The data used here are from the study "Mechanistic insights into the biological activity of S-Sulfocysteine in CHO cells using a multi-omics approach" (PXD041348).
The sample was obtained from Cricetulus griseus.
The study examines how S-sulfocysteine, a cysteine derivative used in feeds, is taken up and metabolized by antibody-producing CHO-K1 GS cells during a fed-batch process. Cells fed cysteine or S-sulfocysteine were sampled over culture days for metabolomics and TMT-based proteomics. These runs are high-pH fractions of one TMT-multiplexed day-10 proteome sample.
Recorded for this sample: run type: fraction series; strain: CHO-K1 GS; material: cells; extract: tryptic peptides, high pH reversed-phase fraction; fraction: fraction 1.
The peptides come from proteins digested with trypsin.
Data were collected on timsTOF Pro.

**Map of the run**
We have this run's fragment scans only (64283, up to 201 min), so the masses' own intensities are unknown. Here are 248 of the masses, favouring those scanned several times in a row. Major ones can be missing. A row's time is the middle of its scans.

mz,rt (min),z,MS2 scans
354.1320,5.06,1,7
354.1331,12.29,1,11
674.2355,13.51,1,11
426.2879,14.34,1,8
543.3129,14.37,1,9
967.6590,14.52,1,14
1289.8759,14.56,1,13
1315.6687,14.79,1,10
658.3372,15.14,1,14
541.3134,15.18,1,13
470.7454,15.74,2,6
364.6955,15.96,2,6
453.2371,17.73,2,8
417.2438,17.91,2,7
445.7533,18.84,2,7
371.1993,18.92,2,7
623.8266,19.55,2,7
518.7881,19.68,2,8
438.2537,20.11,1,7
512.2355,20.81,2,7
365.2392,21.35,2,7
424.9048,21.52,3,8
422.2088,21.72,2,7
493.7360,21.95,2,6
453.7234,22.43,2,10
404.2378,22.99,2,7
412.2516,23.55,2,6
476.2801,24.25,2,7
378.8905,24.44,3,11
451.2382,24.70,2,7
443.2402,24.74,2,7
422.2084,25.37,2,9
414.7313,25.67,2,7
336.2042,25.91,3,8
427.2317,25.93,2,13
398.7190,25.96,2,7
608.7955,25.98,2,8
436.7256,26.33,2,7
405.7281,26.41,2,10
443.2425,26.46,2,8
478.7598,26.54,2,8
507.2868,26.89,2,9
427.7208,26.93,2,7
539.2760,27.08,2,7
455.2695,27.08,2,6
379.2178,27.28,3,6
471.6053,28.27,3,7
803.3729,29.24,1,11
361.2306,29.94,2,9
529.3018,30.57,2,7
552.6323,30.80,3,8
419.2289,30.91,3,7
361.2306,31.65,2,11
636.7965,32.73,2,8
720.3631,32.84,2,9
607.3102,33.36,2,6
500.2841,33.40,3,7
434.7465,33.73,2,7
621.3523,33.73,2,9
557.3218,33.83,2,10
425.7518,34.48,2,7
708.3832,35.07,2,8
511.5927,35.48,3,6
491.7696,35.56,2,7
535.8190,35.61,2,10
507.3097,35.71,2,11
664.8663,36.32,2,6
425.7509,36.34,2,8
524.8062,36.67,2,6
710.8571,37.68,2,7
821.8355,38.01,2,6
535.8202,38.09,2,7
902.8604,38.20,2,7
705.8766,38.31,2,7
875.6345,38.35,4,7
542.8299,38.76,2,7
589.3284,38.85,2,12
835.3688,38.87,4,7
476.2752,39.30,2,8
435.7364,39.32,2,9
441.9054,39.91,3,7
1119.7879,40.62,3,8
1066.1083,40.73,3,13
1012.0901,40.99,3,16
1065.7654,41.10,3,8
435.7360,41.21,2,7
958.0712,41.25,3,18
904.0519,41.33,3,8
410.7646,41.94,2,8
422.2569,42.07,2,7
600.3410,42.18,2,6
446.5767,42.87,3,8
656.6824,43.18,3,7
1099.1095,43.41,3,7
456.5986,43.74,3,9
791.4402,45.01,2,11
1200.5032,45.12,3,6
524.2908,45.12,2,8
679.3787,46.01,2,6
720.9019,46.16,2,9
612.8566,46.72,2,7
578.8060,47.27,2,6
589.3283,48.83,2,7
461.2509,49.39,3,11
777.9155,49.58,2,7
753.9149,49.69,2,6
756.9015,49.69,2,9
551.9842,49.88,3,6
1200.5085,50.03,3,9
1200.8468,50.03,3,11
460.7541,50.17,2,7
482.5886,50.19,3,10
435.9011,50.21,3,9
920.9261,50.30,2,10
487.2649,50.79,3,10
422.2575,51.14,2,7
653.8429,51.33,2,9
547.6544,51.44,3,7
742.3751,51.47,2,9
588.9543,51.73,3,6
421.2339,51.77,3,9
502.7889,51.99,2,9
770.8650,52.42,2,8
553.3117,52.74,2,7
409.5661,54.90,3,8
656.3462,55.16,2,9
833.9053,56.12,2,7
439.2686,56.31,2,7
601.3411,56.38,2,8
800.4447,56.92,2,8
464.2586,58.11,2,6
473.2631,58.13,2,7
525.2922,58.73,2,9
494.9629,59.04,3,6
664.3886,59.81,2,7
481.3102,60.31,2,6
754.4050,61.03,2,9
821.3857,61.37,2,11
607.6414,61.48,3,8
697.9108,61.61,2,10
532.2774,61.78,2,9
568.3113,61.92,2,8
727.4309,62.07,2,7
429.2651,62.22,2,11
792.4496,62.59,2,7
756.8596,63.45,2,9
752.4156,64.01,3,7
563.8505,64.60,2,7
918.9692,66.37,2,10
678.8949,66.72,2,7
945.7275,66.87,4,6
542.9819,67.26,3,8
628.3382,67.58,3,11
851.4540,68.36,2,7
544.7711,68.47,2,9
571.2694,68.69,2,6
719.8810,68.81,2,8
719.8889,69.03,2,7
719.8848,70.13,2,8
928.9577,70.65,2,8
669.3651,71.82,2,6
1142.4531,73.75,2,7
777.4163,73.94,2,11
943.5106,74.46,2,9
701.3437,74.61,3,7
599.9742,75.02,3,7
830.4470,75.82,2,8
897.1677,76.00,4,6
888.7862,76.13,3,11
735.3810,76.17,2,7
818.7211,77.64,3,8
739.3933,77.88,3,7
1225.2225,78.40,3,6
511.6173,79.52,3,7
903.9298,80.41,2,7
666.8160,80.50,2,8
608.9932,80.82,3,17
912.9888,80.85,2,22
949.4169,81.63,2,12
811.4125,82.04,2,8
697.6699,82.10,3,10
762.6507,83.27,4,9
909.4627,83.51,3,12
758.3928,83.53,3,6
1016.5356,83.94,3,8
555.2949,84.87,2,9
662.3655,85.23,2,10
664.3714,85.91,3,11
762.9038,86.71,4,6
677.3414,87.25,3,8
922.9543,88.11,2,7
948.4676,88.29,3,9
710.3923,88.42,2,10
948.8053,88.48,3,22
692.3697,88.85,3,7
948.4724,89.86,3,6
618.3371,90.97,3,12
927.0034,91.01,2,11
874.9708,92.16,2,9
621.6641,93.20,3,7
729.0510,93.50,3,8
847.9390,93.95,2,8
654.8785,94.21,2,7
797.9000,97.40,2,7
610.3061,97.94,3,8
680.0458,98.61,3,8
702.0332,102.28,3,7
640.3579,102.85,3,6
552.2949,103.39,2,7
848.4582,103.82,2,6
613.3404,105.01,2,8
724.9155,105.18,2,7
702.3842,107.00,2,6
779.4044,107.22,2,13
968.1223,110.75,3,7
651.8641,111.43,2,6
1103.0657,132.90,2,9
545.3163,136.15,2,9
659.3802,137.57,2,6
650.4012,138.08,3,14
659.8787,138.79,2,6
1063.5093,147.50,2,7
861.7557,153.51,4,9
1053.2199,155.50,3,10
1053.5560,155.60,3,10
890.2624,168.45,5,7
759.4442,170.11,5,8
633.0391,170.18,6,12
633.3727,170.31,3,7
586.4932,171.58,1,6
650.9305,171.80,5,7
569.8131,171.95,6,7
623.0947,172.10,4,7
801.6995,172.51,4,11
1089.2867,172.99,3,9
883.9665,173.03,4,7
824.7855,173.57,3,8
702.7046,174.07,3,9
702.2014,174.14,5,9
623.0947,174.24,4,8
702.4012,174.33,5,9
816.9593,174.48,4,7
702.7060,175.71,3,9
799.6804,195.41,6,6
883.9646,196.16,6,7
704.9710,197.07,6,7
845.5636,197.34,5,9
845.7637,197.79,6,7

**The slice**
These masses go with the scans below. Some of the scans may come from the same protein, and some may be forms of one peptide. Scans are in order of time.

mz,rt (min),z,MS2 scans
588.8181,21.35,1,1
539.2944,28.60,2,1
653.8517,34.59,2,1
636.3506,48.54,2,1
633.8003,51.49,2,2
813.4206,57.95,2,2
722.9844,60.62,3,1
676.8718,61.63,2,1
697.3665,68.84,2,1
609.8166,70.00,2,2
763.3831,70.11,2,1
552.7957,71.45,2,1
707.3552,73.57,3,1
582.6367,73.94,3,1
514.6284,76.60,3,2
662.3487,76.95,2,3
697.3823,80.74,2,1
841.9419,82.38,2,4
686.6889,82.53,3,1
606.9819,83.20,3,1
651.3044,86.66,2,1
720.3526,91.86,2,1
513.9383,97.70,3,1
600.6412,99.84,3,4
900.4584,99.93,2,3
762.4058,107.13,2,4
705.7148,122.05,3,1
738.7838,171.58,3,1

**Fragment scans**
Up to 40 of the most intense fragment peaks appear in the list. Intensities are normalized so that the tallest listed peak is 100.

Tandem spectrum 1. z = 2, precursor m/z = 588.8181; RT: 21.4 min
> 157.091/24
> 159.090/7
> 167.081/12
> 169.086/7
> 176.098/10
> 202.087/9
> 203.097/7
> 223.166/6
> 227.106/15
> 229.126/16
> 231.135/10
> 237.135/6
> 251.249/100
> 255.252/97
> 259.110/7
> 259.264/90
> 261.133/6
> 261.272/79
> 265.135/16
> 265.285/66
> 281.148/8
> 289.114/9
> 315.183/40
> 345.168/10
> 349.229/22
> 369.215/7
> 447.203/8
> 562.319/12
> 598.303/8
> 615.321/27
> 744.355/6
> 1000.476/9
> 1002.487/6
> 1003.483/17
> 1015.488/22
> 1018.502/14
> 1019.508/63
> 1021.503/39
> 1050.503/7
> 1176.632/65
Annotated peaks:
p: 1176.632
y7: 615.321
y2-NH3: 229.126
b3: 562.319
y7-NH3: 598.303
y8: 744.355
Candidate peptides:
1. (tmtpro)-GAEPSGGAAR, low, 60%

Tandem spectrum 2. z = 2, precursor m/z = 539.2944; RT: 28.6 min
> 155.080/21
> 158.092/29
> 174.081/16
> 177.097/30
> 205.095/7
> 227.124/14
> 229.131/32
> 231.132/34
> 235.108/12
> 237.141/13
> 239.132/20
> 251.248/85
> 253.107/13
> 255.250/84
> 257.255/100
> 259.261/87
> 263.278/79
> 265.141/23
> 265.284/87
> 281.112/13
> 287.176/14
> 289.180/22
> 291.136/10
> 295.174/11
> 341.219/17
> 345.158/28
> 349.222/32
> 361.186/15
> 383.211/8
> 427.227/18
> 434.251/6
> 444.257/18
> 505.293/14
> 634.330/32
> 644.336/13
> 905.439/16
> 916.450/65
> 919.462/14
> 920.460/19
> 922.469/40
Annotated peaks:
y2-NH3: 229.131
b3: 634.330
y1-NH3: 158.092
y4-NH3: 427.227
y4: 444.257
b2: 505.293
y6: 644.336
b1: 434.251
Candidate peptides:
1. (tmtpro)-EAEPTAR, high, 90%

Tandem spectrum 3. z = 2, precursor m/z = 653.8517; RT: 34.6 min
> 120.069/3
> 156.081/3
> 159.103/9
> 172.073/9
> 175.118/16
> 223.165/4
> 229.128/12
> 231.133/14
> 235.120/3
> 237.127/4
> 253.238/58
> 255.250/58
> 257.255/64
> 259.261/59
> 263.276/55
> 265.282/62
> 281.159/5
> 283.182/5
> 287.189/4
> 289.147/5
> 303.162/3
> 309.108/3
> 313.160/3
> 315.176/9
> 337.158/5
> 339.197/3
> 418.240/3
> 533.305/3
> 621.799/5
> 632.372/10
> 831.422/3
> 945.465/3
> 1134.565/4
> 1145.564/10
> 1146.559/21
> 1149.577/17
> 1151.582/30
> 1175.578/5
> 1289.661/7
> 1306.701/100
Annotated peaks:
p: 1306.701
y1: 175.118
b4: 632.372
b3: 533.305
y8: 831.422
y9: 945.465
y4: 418.240
Candidate peptides:
1. (tmtpro)-GNGVQEGSVR, high, 90%

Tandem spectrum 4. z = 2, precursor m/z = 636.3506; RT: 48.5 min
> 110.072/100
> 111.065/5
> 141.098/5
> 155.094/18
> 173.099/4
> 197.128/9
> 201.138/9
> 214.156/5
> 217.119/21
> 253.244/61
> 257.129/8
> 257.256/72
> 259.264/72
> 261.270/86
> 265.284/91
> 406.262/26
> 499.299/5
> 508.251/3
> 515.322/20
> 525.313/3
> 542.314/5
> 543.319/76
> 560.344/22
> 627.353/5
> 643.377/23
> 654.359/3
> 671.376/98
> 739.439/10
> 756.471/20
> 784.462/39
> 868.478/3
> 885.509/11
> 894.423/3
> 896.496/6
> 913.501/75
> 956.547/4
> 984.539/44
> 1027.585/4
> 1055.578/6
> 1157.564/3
Annotated peaks:
imm H: 110.072
b3: 671.376
b2: 543.319
b5: 913.501
b6: 984.539
b4: 784.462
b1: 406.262
a3: 643.377
y2: 217.119
a2: 515.322
a4: 756.471
a5: 885.509
b7: 1055.578
a7: 1027.585
a6: 956.547
int(HQIE): 508.251
b2-H2O: 525.313
b3-NH3: 654.359
Candidate peptides:
1. (tmtpro)-THQIEAAPT, very high, 99%

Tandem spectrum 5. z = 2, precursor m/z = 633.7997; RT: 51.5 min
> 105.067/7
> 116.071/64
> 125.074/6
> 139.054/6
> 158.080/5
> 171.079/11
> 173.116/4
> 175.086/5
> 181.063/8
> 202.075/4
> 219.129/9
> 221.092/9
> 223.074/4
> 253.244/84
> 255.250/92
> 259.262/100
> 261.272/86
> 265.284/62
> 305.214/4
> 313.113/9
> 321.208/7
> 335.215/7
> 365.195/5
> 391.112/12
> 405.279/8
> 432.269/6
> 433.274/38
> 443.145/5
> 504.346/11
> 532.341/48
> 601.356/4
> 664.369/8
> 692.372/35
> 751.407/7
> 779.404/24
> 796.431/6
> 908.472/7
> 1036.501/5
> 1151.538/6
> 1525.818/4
Annotated peaks:
y1: 116.071
b2: 532.341
b1: 433.274
b3: 692.372
b4: 779.404
a2: 504.346
a3: 664.369
a1: 405.279
a4: 751.407
b7: 1151.538
b6: 1036.501
tag ion: 305.214
Candidate peptides:
1. (tmtpro)-QVC(cam)SQEDP, very high, 99%

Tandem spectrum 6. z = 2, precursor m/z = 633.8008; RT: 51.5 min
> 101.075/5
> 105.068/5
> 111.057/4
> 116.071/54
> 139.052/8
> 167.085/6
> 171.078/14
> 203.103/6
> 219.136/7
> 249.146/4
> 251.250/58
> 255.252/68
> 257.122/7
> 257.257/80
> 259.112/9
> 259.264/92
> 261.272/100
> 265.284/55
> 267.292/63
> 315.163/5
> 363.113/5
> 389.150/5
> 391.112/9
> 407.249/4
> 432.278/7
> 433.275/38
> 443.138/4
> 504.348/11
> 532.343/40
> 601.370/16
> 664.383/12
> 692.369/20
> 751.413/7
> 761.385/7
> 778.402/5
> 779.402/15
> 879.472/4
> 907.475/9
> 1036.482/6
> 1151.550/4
Same precursor as scan 5 and at about the same time. The peaks in common include that scan's b1, b2, b3, b4, b7 and y1.
Annotated peaks:
y1: 116.071
b2: 532.343
b1: 433.275
b3: 692.369
b4: 779.402
a3: 664.383
a2: 504.348
b5: 907.475
b4-H2O: 761.385
a4: 751.413
a5: 879.472
b7: 1151.550
Candidate peptides:
1. (tmtpro)-QVC(cam)SQEDP, very high, 99%

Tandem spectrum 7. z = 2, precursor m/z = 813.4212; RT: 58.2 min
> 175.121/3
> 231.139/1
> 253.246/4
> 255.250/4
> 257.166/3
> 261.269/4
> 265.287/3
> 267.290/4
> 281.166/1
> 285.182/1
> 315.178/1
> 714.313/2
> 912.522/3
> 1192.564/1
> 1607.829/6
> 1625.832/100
Annotated peaks:
p: 1625.832
y10: 912.522
y1: 175.121
b6: 714.313
b12-H2O: 1192.564
Candidate peptides:
1. (ac)-ASQNRDPAAASVAAVR, low, 60%

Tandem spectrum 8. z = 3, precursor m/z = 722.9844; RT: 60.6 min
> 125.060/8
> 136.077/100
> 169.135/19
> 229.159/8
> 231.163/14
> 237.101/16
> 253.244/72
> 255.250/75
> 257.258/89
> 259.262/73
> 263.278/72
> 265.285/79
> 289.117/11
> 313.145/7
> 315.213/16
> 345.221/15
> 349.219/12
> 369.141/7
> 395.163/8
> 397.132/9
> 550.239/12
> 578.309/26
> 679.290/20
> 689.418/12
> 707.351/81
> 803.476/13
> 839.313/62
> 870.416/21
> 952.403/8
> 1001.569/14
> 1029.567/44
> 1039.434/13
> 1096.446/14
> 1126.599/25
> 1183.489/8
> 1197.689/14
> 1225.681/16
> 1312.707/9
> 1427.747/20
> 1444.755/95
Annotated peaks:
imm Y: 136.077
b4: 707.351
y6: 839.313
b3: 578.309
b5: 870.416
y5: 679.290
y9: 1096.446
y8: 1039.434
y4: 550.239
y7: 952.403
y10: 1183.489
Candidate peptides:
1. (tmtpro)-GTDEYNSGSIC(cam)ENTC(cam)R, very high, 99%

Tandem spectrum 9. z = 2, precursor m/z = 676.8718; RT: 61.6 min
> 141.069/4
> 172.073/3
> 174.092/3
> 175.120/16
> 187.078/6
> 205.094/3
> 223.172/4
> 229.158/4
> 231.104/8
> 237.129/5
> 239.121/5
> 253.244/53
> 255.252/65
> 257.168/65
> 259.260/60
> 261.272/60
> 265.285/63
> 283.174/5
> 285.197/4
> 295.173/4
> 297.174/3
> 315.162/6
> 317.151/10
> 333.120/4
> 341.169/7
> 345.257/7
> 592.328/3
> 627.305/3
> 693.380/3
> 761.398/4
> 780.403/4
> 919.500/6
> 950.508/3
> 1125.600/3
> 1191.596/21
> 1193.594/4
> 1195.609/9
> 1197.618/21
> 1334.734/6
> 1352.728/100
Annotated peaks:
y1: 175.120
y9: 919.500
b5: 780.403
b7: 950.508
b3: 592.328
b4: 693.380
Candidate peptides:
1. (tmtpro)-EGTTSLGEVR, moderate, 80%

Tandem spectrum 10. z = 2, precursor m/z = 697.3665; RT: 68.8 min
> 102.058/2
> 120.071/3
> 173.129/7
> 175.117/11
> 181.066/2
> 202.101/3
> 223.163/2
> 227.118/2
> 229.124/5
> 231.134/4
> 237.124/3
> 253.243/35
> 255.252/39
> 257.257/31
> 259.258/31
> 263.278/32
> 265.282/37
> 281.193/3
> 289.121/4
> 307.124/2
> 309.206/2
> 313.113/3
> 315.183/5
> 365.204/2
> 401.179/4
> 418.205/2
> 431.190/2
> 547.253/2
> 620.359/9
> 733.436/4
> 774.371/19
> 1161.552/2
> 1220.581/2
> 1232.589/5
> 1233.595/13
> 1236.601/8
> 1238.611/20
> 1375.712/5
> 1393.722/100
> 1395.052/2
Annotated peaks:
p: 1393.722
y6: 774.371
y1: 175.117
b3: 620.359
b4: 733.436
y3-NH3: 401.179
y3: 418.205
y4: 547.253
Candidate peptides:
1. (tmtpro)-SLDLNENER, moderate, 80%

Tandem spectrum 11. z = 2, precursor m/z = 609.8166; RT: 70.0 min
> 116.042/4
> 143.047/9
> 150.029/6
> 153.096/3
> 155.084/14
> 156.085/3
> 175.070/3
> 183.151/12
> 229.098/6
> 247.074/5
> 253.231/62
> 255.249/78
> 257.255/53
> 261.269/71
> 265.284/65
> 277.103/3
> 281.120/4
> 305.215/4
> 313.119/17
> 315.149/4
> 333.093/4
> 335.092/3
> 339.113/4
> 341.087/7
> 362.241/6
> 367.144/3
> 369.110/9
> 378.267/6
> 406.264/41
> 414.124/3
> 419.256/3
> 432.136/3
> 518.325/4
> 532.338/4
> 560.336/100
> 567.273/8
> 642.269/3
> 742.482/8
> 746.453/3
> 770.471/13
Annotated peaks: nothing assigned
Candidate peptides: not identified

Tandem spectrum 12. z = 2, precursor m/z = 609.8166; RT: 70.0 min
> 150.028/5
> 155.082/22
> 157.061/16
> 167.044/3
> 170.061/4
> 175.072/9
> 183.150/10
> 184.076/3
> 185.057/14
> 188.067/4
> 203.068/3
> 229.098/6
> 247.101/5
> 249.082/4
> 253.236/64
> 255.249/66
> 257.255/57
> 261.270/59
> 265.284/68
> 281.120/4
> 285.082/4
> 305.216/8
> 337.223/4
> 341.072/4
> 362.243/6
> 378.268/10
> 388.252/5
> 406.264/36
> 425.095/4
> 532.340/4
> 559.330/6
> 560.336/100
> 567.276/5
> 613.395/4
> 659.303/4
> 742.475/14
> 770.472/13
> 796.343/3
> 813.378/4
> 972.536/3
Annotated peaks:
b3: 560.336
b1: 406.264
b5: 770.472
a1: 378.268
tag ion: 305.216
int(PGPLSD): 567.276
y6: 659.303
a3: 532.340
y8: 813.378
b7: 972.536
y8-NH3: 796.343
Candidate peptides:
1. (tmtpro)-TPGPLSDNN, high, 95%

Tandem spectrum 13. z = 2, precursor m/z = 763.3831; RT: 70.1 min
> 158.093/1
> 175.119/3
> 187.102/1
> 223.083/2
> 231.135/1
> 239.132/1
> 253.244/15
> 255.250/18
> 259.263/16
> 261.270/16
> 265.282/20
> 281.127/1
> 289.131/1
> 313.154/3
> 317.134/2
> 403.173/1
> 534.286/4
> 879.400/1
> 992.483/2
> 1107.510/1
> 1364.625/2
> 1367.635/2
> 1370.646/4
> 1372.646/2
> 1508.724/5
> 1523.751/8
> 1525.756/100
Annotated peaks:
p: 1525.756
b2: 534.286
y1: 175.119
y9: 992.483
y1-NH3: 158.093
y3-NH3: 403.173
y8: 879.400
y5-NH3^2: 281.127
y10: 1107.510
Candidate peptides:
1. (tmtpro)-NDIDVSGTMNR, high, 90%

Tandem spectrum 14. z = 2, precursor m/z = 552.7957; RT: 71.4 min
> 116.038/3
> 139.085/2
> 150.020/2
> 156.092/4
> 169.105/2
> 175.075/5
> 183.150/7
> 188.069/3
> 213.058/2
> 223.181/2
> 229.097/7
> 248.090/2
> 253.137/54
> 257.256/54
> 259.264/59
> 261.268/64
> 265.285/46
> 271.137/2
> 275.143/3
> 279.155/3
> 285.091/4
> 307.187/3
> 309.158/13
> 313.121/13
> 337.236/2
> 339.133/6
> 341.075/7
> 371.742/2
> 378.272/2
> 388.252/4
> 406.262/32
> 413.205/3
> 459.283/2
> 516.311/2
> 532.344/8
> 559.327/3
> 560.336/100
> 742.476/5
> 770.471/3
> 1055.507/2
Compared with scan 12, the neutral mass is about 114.04 Da lighter. Recurring here: scan 12's b1, b3 and b5.
Annotated peaks:
b3: 560.336
b1: 406.262
a3: 532.344
a5: 742.476
b5: 770.471
int(PLSD): 413.205
a1: 378.272
y2: 248.090
Candidate peptides:
1. (tmtpro)-TPGPLSDN, high, 90%

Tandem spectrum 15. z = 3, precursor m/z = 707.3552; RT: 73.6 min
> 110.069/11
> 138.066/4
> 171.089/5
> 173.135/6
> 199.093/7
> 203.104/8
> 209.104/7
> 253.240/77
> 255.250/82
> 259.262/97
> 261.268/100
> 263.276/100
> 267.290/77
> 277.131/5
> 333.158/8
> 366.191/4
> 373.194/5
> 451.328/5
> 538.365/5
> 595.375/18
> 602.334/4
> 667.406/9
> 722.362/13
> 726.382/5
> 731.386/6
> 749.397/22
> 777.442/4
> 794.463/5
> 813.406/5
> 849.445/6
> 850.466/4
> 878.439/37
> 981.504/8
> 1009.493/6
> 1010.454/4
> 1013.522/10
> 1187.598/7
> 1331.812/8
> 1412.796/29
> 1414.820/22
Annotated peaks:
b5: 878.439
b4: 749.397
y3: 595.375
b4-H2O: 731.386
b6: 1009.493
y1: 451.328
y5: 794.463
y5-NH3: 777.442
Candidate peptides:
1. (tmtpro)-VESEEMETSQAGSK(tmtpro), high, 90%
Probably co-isolated: (tmtpro)-DSSQSSDVSLSDC(cam)K(tmtpro), 3+, precursor 708.35. Ions: b4 722.362, y3 726.382, y4 813.406, y6 1013.522

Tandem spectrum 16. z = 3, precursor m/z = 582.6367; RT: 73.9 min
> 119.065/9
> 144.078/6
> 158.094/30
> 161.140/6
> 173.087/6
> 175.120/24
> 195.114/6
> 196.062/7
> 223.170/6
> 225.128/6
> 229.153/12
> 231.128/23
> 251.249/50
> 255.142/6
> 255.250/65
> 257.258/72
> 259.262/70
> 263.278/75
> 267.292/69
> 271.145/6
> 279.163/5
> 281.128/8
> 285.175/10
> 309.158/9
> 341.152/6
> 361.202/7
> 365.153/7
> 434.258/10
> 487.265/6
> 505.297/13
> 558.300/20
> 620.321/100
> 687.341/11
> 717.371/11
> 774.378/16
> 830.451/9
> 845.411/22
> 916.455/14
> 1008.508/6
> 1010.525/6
Annotated peaks:
b3: 620.321
y1-NH3: 158.094
y1: 175.120
y8: 845.411
y5: 558.300
y7: 774.378
y9: 916.455
b2: 505.297
b4: 717.371
y6: 687.341
b1: 434.258
b5: 830.451
y5-NH3^2: 271.145
y2-NH3: 255.142
y4: 487.265
Candidate peptides:
1. (tmtpro)-EADPLAASEASQPR, high, 90%

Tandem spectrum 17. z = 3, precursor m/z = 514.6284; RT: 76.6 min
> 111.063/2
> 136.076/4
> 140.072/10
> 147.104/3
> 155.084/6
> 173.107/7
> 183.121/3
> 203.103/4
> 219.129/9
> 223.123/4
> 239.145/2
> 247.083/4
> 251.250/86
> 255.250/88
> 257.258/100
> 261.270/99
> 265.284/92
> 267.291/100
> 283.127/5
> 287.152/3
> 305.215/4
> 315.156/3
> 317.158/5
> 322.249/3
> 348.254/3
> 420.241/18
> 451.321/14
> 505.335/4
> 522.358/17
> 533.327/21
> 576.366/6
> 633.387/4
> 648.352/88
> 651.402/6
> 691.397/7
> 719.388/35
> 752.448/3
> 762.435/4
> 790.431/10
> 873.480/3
Annotated peaks:
b3: 648.352
b4: 719.388
b2: 533.327
b1: 420.241
y2: 522.358
y1: 451.321
b5: 790.431
a4: 691.397
y3: 651.402
a2: 505.335
y3-H2O: 633.387
a5: 762.435
tag ion: 305.215
y4: 752.448
Candidate peptides:
1. (tmtpro)-DIDAATEAK(tmtpro), very high, 99%

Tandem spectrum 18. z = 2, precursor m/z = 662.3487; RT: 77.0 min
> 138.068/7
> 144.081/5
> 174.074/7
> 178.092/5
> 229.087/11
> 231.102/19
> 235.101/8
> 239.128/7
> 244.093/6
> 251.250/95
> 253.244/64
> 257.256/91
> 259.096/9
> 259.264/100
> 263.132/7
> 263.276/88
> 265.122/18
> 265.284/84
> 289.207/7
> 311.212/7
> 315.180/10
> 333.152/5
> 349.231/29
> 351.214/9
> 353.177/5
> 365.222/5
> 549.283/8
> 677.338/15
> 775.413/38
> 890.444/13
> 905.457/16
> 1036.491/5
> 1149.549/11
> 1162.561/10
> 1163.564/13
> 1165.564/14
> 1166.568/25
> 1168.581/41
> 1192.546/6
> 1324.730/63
Annotated peaks:
y6: 775.413
b5: 905.457
b3: 677.338
y7: 890.444
y5-H2O^2: 315.180
b2: 549.283
b6: 1036.491
Candidate peptides:
1. (tmtpro)-EDQVEMLR, moderate, 80%

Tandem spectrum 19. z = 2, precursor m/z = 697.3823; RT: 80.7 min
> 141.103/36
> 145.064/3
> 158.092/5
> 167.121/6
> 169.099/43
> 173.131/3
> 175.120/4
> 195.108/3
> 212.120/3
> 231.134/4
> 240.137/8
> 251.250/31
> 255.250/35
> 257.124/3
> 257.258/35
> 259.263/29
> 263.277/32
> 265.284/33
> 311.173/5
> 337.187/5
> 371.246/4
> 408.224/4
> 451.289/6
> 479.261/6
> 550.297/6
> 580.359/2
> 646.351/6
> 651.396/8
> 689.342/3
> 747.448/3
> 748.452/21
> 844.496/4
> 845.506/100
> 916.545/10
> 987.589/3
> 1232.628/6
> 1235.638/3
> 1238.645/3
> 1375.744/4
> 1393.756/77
Annotated peaks:
p: 1393.756
y5: 646.351
y1-NH3: 158.092
y1: 175.120
Candidate peptides:
1. (tmtpro)-SLQDLEQTR, high, 90%

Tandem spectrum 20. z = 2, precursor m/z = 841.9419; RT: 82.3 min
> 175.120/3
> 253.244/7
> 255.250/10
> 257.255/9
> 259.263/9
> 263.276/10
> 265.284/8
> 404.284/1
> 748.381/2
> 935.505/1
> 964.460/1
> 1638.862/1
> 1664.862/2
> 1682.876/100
Annotated peaks:
p: 1682.876
y1: 175.120
y6: 748.381
y8: 964.460
b6: 935.505
b1: 404.284
Candidate peptides:
1. (tmtpro)-VVTDTDETELTR, high, 90%

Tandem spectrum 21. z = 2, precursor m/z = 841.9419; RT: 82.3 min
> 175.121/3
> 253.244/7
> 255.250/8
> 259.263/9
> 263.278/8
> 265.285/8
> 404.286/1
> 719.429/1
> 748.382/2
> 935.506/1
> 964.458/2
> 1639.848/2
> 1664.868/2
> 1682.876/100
The same precursor as scan 20 and at about the same time. Shared peaks include scan 20's b1, b6, y1, y6 and y8.
Annotated peaks:
p: 1682.876
y1: 175.121
y6: 748.382
y8: 964.458
b1: 404.286
b6: 935.506
b4: 719.429
Candidate peptides:
1. (tmtpro)-VVTDTDETELTR, high, 90%

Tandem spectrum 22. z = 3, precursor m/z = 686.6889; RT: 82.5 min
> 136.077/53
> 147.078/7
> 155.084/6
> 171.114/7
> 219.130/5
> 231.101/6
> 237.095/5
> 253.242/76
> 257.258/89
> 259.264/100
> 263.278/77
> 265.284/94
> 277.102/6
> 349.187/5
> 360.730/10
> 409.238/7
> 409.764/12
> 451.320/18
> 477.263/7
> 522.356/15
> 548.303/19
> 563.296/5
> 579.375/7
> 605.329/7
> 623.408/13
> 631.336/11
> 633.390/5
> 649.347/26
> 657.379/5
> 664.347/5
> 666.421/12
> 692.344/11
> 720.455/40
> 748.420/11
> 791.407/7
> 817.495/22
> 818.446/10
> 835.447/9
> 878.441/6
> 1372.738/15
Annotated peaks:
y1: 451.320
y3: 666.421
b3: 692.344
y2: 579.375
b4: 791.407
b5: 878.441
b2: 563.296
a3: 664.347
Candidate peptides:
1. (tmtpro)-EEEVSC(cam)SGPLSQK(tmtpro), high, 90%
Probably co-isolated: (tmtpro)-GDATVSYEDPPTAK(tmtpro), 3+, precursor 687.03. Ions: b2 477.263, y2 522.356, b3 548.303, y3 623.408, b4 649.347, y4 720.455, b5 748.420, b6 835.447

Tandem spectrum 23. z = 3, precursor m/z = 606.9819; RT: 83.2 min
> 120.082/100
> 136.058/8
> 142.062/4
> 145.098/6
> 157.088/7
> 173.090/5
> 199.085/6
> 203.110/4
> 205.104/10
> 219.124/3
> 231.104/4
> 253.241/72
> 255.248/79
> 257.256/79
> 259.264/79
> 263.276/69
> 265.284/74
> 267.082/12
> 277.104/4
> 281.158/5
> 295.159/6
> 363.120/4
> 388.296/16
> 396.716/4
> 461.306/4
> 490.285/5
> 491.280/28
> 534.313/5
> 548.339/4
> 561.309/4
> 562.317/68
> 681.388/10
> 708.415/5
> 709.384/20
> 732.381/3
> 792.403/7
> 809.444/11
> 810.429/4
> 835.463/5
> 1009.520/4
Annotated peaks:
imm F: 120.082
b3: 562.317
b2: 491.280
b4: 709.384
y4: 809.444
a4: 681.388
y4-NH3: 792.403
a3: 534.313
y6: 1009.520
b5: 810.429
Candidate peptides:
1. (tmtpro)-ADAFTAEK(tmtpro)NED, very high, 99%

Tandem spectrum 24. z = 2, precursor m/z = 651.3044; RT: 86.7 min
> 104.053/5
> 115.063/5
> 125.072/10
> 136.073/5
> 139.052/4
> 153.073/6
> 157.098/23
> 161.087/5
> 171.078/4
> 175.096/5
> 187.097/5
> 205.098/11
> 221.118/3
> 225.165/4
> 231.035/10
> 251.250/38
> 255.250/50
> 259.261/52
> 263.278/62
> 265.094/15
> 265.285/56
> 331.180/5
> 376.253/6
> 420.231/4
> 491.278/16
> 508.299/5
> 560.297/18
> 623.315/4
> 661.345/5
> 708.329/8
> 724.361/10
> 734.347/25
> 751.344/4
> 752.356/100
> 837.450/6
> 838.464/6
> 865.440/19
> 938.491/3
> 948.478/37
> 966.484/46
Annotated peaks:
b4: 752.356
b6: 966.484
b6-H2O: 948.478
b4-H2O: 734.347
b5: 865.440
b2: 491.278
a4: 724.361
b1: 376.253
a5: 837.450
imm M: 104.053
a3: 623.315
a6: 938.491
Candidate peptides:
1. (tmtpro)-ADC(cam)TITMAD, high, 95%

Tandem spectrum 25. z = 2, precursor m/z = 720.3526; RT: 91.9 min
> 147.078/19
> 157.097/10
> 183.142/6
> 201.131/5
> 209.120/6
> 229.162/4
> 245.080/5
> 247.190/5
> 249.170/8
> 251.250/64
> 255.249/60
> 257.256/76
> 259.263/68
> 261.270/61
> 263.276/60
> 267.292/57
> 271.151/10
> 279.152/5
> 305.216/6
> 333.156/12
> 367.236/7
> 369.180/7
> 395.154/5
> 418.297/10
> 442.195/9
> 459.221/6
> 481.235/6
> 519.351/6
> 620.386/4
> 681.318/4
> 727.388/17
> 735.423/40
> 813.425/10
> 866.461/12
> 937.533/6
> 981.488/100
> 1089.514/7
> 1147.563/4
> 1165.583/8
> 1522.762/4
Annotated peaks:
b6: 981.488
b4: 735.423
y1: 147.078
b5: 866.461
b1: 418.297
y4-NH3: 442.195
b8: 1165.583
b2: 519.351
y4: 459.221
tag ion: 305.216
b8-H2O: 1147.563
b3: 620.386
Candidate peptides:
1. (tmtpro)-LTTDMDPSQQ, very high, 99%

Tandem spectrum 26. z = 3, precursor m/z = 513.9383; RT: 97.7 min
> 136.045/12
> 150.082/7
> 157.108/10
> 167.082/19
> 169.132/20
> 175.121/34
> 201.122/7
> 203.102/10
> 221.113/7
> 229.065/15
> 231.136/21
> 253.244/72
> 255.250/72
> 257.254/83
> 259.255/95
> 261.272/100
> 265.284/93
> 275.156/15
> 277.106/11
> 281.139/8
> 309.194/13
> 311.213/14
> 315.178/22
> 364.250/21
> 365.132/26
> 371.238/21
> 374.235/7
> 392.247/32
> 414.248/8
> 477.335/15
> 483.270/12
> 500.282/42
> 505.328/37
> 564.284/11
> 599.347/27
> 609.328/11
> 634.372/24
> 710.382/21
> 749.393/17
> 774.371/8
Annotated peaks:
y4-CH4SO: 500.282
b2: 505.328
y1: 175.121
b1: 392.247
y5-CH4SO: 599.347
b3: 634.372
a1: 364.250
y3-CH4SO: 371.238
b4: 749.393
a2: 477.335
y4: 564.284
y1-H2O: 157.108
y6-NH3: 774.371
Candidate peptides:
1. (tmtpro)-SLEDQVEM(ox)LR, very high, 99%

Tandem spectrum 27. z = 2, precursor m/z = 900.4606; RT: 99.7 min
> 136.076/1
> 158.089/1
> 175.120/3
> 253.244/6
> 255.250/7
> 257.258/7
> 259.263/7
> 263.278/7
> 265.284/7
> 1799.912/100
Annotated peaks:
p: 1799.912
y1: 175.120
imm Y: 136.076
Candidate peptides:
1. (tmtpro)-AGGIETIANEYSDR, low, 60%

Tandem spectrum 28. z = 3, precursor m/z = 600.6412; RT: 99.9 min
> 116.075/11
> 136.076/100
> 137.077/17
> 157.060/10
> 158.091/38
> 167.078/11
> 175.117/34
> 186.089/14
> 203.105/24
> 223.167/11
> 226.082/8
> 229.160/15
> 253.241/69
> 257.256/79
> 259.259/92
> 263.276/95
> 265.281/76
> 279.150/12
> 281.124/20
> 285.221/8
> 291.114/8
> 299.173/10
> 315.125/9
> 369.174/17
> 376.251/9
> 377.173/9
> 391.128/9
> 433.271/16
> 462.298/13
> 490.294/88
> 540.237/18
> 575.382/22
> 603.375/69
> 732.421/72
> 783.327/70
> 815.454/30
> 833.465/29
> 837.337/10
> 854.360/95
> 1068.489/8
Annotated peaks:
imm Y: 136.076
y7: 854.360
b3: 490.294
b5: 732.421
y6: 783.327
b4: 603.375
y1-NH3: 158.091
y1: 175.117
b6-H2O: 815.454
b6: 833.465
a4: 575.382
y4: 540.237
b2: 433.271
a3: 462.298
y7-NH3: 837.337
y3: 377.173
b1: 376.251
y9: 1068.489
Candidate peptides:
1. (tmtpro)-AGGIETIANEYSDR, very high, 99%

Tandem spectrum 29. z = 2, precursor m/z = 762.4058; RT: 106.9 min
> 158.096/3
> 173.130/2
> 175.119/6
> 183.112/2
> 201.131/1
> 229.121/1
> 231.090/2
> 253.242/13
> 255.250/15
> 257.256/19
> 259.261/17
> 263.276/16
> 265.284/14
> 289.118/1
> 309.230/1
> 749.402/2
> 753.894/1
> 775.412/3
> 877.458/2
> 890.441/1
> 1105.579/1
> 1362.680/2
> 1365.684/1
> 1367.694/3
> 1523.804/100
Annotated peaks:
p: 1523.804
y1: 175.119
y6: 775.412
b4: 749.402
b5: 877.458
p-NH3^2: 753.894
b7: 1105.579
y7: 890.441
Candidate peptides:
1. (tmtpro)-SLEDQVEMLR, high, 90%

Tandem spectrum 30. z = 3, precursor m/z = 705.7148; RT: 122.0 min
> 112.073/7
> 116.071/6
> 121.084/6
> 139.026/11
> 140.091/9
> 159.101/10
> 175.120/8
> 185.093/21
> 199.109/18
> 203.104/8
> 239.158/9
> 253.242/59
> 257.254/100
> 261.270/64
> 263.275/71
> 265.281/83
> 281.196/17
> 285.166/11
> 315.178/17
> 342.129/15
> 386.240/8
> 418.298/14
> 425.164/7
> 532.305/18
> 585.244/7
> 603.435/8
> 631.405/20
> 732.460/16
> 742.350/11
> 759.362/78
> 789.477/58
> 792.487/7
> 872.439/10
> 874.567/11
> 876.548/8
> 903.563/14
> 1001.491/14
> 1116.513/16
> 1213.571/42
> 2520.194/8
Annotated peaks:
y6: 759.362
b5: 789.477
y10: 1213.571
b3: 631.405
y9: 1116.513
b4: 732.460
int(PDE): 342.129
y8: 1001.491
b1: 418.298
y7: 872.439
y1: 175.120
Candidate peptides:
1. (tmtpro)-INVTGIPDELPEEQTR, very high, 99%

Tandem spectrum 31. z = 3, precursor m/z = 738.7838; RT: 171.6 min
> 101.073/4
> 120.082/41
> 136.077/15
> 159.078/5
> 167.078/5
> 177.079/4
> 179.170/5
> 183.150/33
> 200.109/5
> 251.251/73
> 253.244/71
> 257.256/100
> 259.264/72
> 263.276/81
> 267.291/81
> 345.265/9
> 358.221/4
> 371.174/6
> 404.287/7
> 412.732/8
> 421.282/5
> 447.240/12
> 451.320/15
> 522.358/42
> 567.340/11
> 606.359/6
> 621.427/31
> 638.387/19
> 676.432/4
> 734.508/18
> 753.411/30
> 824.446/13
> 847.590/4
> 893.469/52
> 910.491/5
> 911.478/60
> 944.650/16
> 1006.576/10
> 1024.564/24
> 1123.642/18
Annotated peaks:
b6: 911.478
b6-H2O: 893.469
y2: 522.358
imm F: 120.082
y3: 621.427
b4: 753.411
b7: 1024.564
b3: 638.387
b8: 1123.642
y4: 734.508
y6: 944.650
y1: 451.320
imm Y: 136.077
b5: 824.446
b2: 567.340
b1: 404.287
int(AS): 159.078
y5: 847.590
Candidate peptides:
1. (tmtpro)-VYADASLVFPLLVAK(tmtpro), very high, 99%

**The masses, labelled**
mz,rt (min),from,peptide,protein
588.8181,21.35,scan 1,(tmtpro)-GAEPSGGAAR (uncertain),"Ube2c, if the peptide is right"
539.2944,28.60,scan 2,(tmtpro)-EAEPTAR,Usp39
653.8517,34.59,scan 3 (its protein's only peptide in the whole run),(tmtpro)-GNGVQEGSVR,Slc25a42 (rests on one peptide)
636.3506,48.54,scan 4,(tmtpro)-THQIEAAPT,Scp2
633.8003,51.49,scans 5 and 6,(tmtpro)-QVC(cam)SQEDP,Ube2c
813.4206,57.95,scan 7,(ac)-ASQNRDPAAASVAAVR (uncertain),"Ube2c, if the peptide is right"
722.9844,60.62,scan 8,(tmtpro)-GTDEYNSGSIC(cam)ENTC(cam)R,Glucosidase 2 subunit beta (G3H697)
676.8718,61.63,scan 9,(tmtpro)-EGTTSLGEVR (uncertain),"Vps26b, if the peptide is right"
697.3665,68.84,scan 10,(tmtpro)-SLDLNENER (uncertain),"Eif2s1, if the peptide is right"
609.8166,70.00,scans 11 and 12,(tmtpro)-TPGPLSDNN,Vps26b
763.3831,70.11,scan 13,(tmtpro)-NDIDVSGTMNR,Hspa4
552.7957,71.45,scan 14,(tmtpro)-TPGPLSDN,Vps26b
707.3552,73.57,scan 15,(tmtpro)-VESEEMETSQAGSK(tmtpro),Hspa4
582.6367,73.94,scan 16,(tmtpro)-EADPLAASEASQPR,Pi4ka
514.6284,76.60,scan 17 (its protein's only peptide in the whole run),(tmtpro)-DIDAATEAK(tmtpro),Osbpl9 (rests on one peptide)
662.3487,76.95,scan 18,(tmtpro)-EDQVEMLR (uncertain),"Glucosidase 2 subunit beta (G3H697), if the peptide is right"
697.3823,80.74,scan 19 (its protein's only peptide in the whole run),(tmtpro)-SLQDLEQTR,Rex1bd (rests on one peptide)
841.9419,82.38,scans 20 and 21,(tmtpro)-VVTDTDETELTR,Eif2s1
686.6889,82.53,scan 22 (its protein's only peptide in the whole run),(tmtpro)-EEEVSC(cam)SGPLSQK(tmtpro),Anapc5 (rests on one peptide)
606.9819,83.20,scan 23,(tmtpro)-ADAFTAEK(tmtpro)NED,Dhps
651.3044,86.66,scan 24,(tmtpro)-ADC(cam)TITMAD,Scp2
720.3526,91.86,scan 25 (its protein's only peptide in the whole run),(tmtpro)-LTTDMDPSQQ,Itsn1 (rests on one peptide)
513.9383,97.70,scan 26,(tmtpro)-SLEDQVEM(ox)LR,Glucosidase 2 subunit beta (G3H697)
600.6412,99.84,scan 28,(tmtpro)-AGGIETIANEYSDR,Hspa4
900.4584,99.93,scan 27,(tmtpro)-AGGIETIANEYSDR (uncertain),"Hspa4, if the peptide is right"
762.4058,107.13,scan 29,(tmtpro)-SLEDQVEMLR,Glucosidase 2 subunit beta (G3H697)
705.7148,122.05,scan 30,(tmtpro)-INVTGIPDELPEEQTR,Nmi
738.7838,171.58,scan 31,(tmtpro)-VYADASLVFPLLVAK(tmtpro),Dhps

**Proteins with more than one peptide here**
- Scans 4 and 24: 2 peptides of Sterol carrier protein 2 (Scp2, G3GW11). These scans cover residues 416-424 and 493-501 of its 547 residues.
- Scans 8, 26 and 29: 2 peptides of Glucosidase 2 subunit beta (I79_005851, G3H697). These scans cover residues 102-117 and 168-177 of its 556 residues. Scan 18 may belong here too.
- Scans 12 and 14: 2 peptides of VPS26 retromer complex component B (Vps26b, G3GTV9). These scans cover residues 325-333 of its 336 residues. Scan 9 may belong here too.
- Scans 13, 15 and 28: 3 peptides of Heat shock 70 kDa protein 4 (Hspa4, A0A9J7JVZ4). These scans cover residues 20-33, 293-303 and 544-557 of its 840 residues. Scan 27 may belong here too.
- Scans 23 and 31: 2 peptides of Deoxyhypusine synthase (Dhps, G3HCV7). These scans cover residues 339-353 and 359-369 of its 369 residues.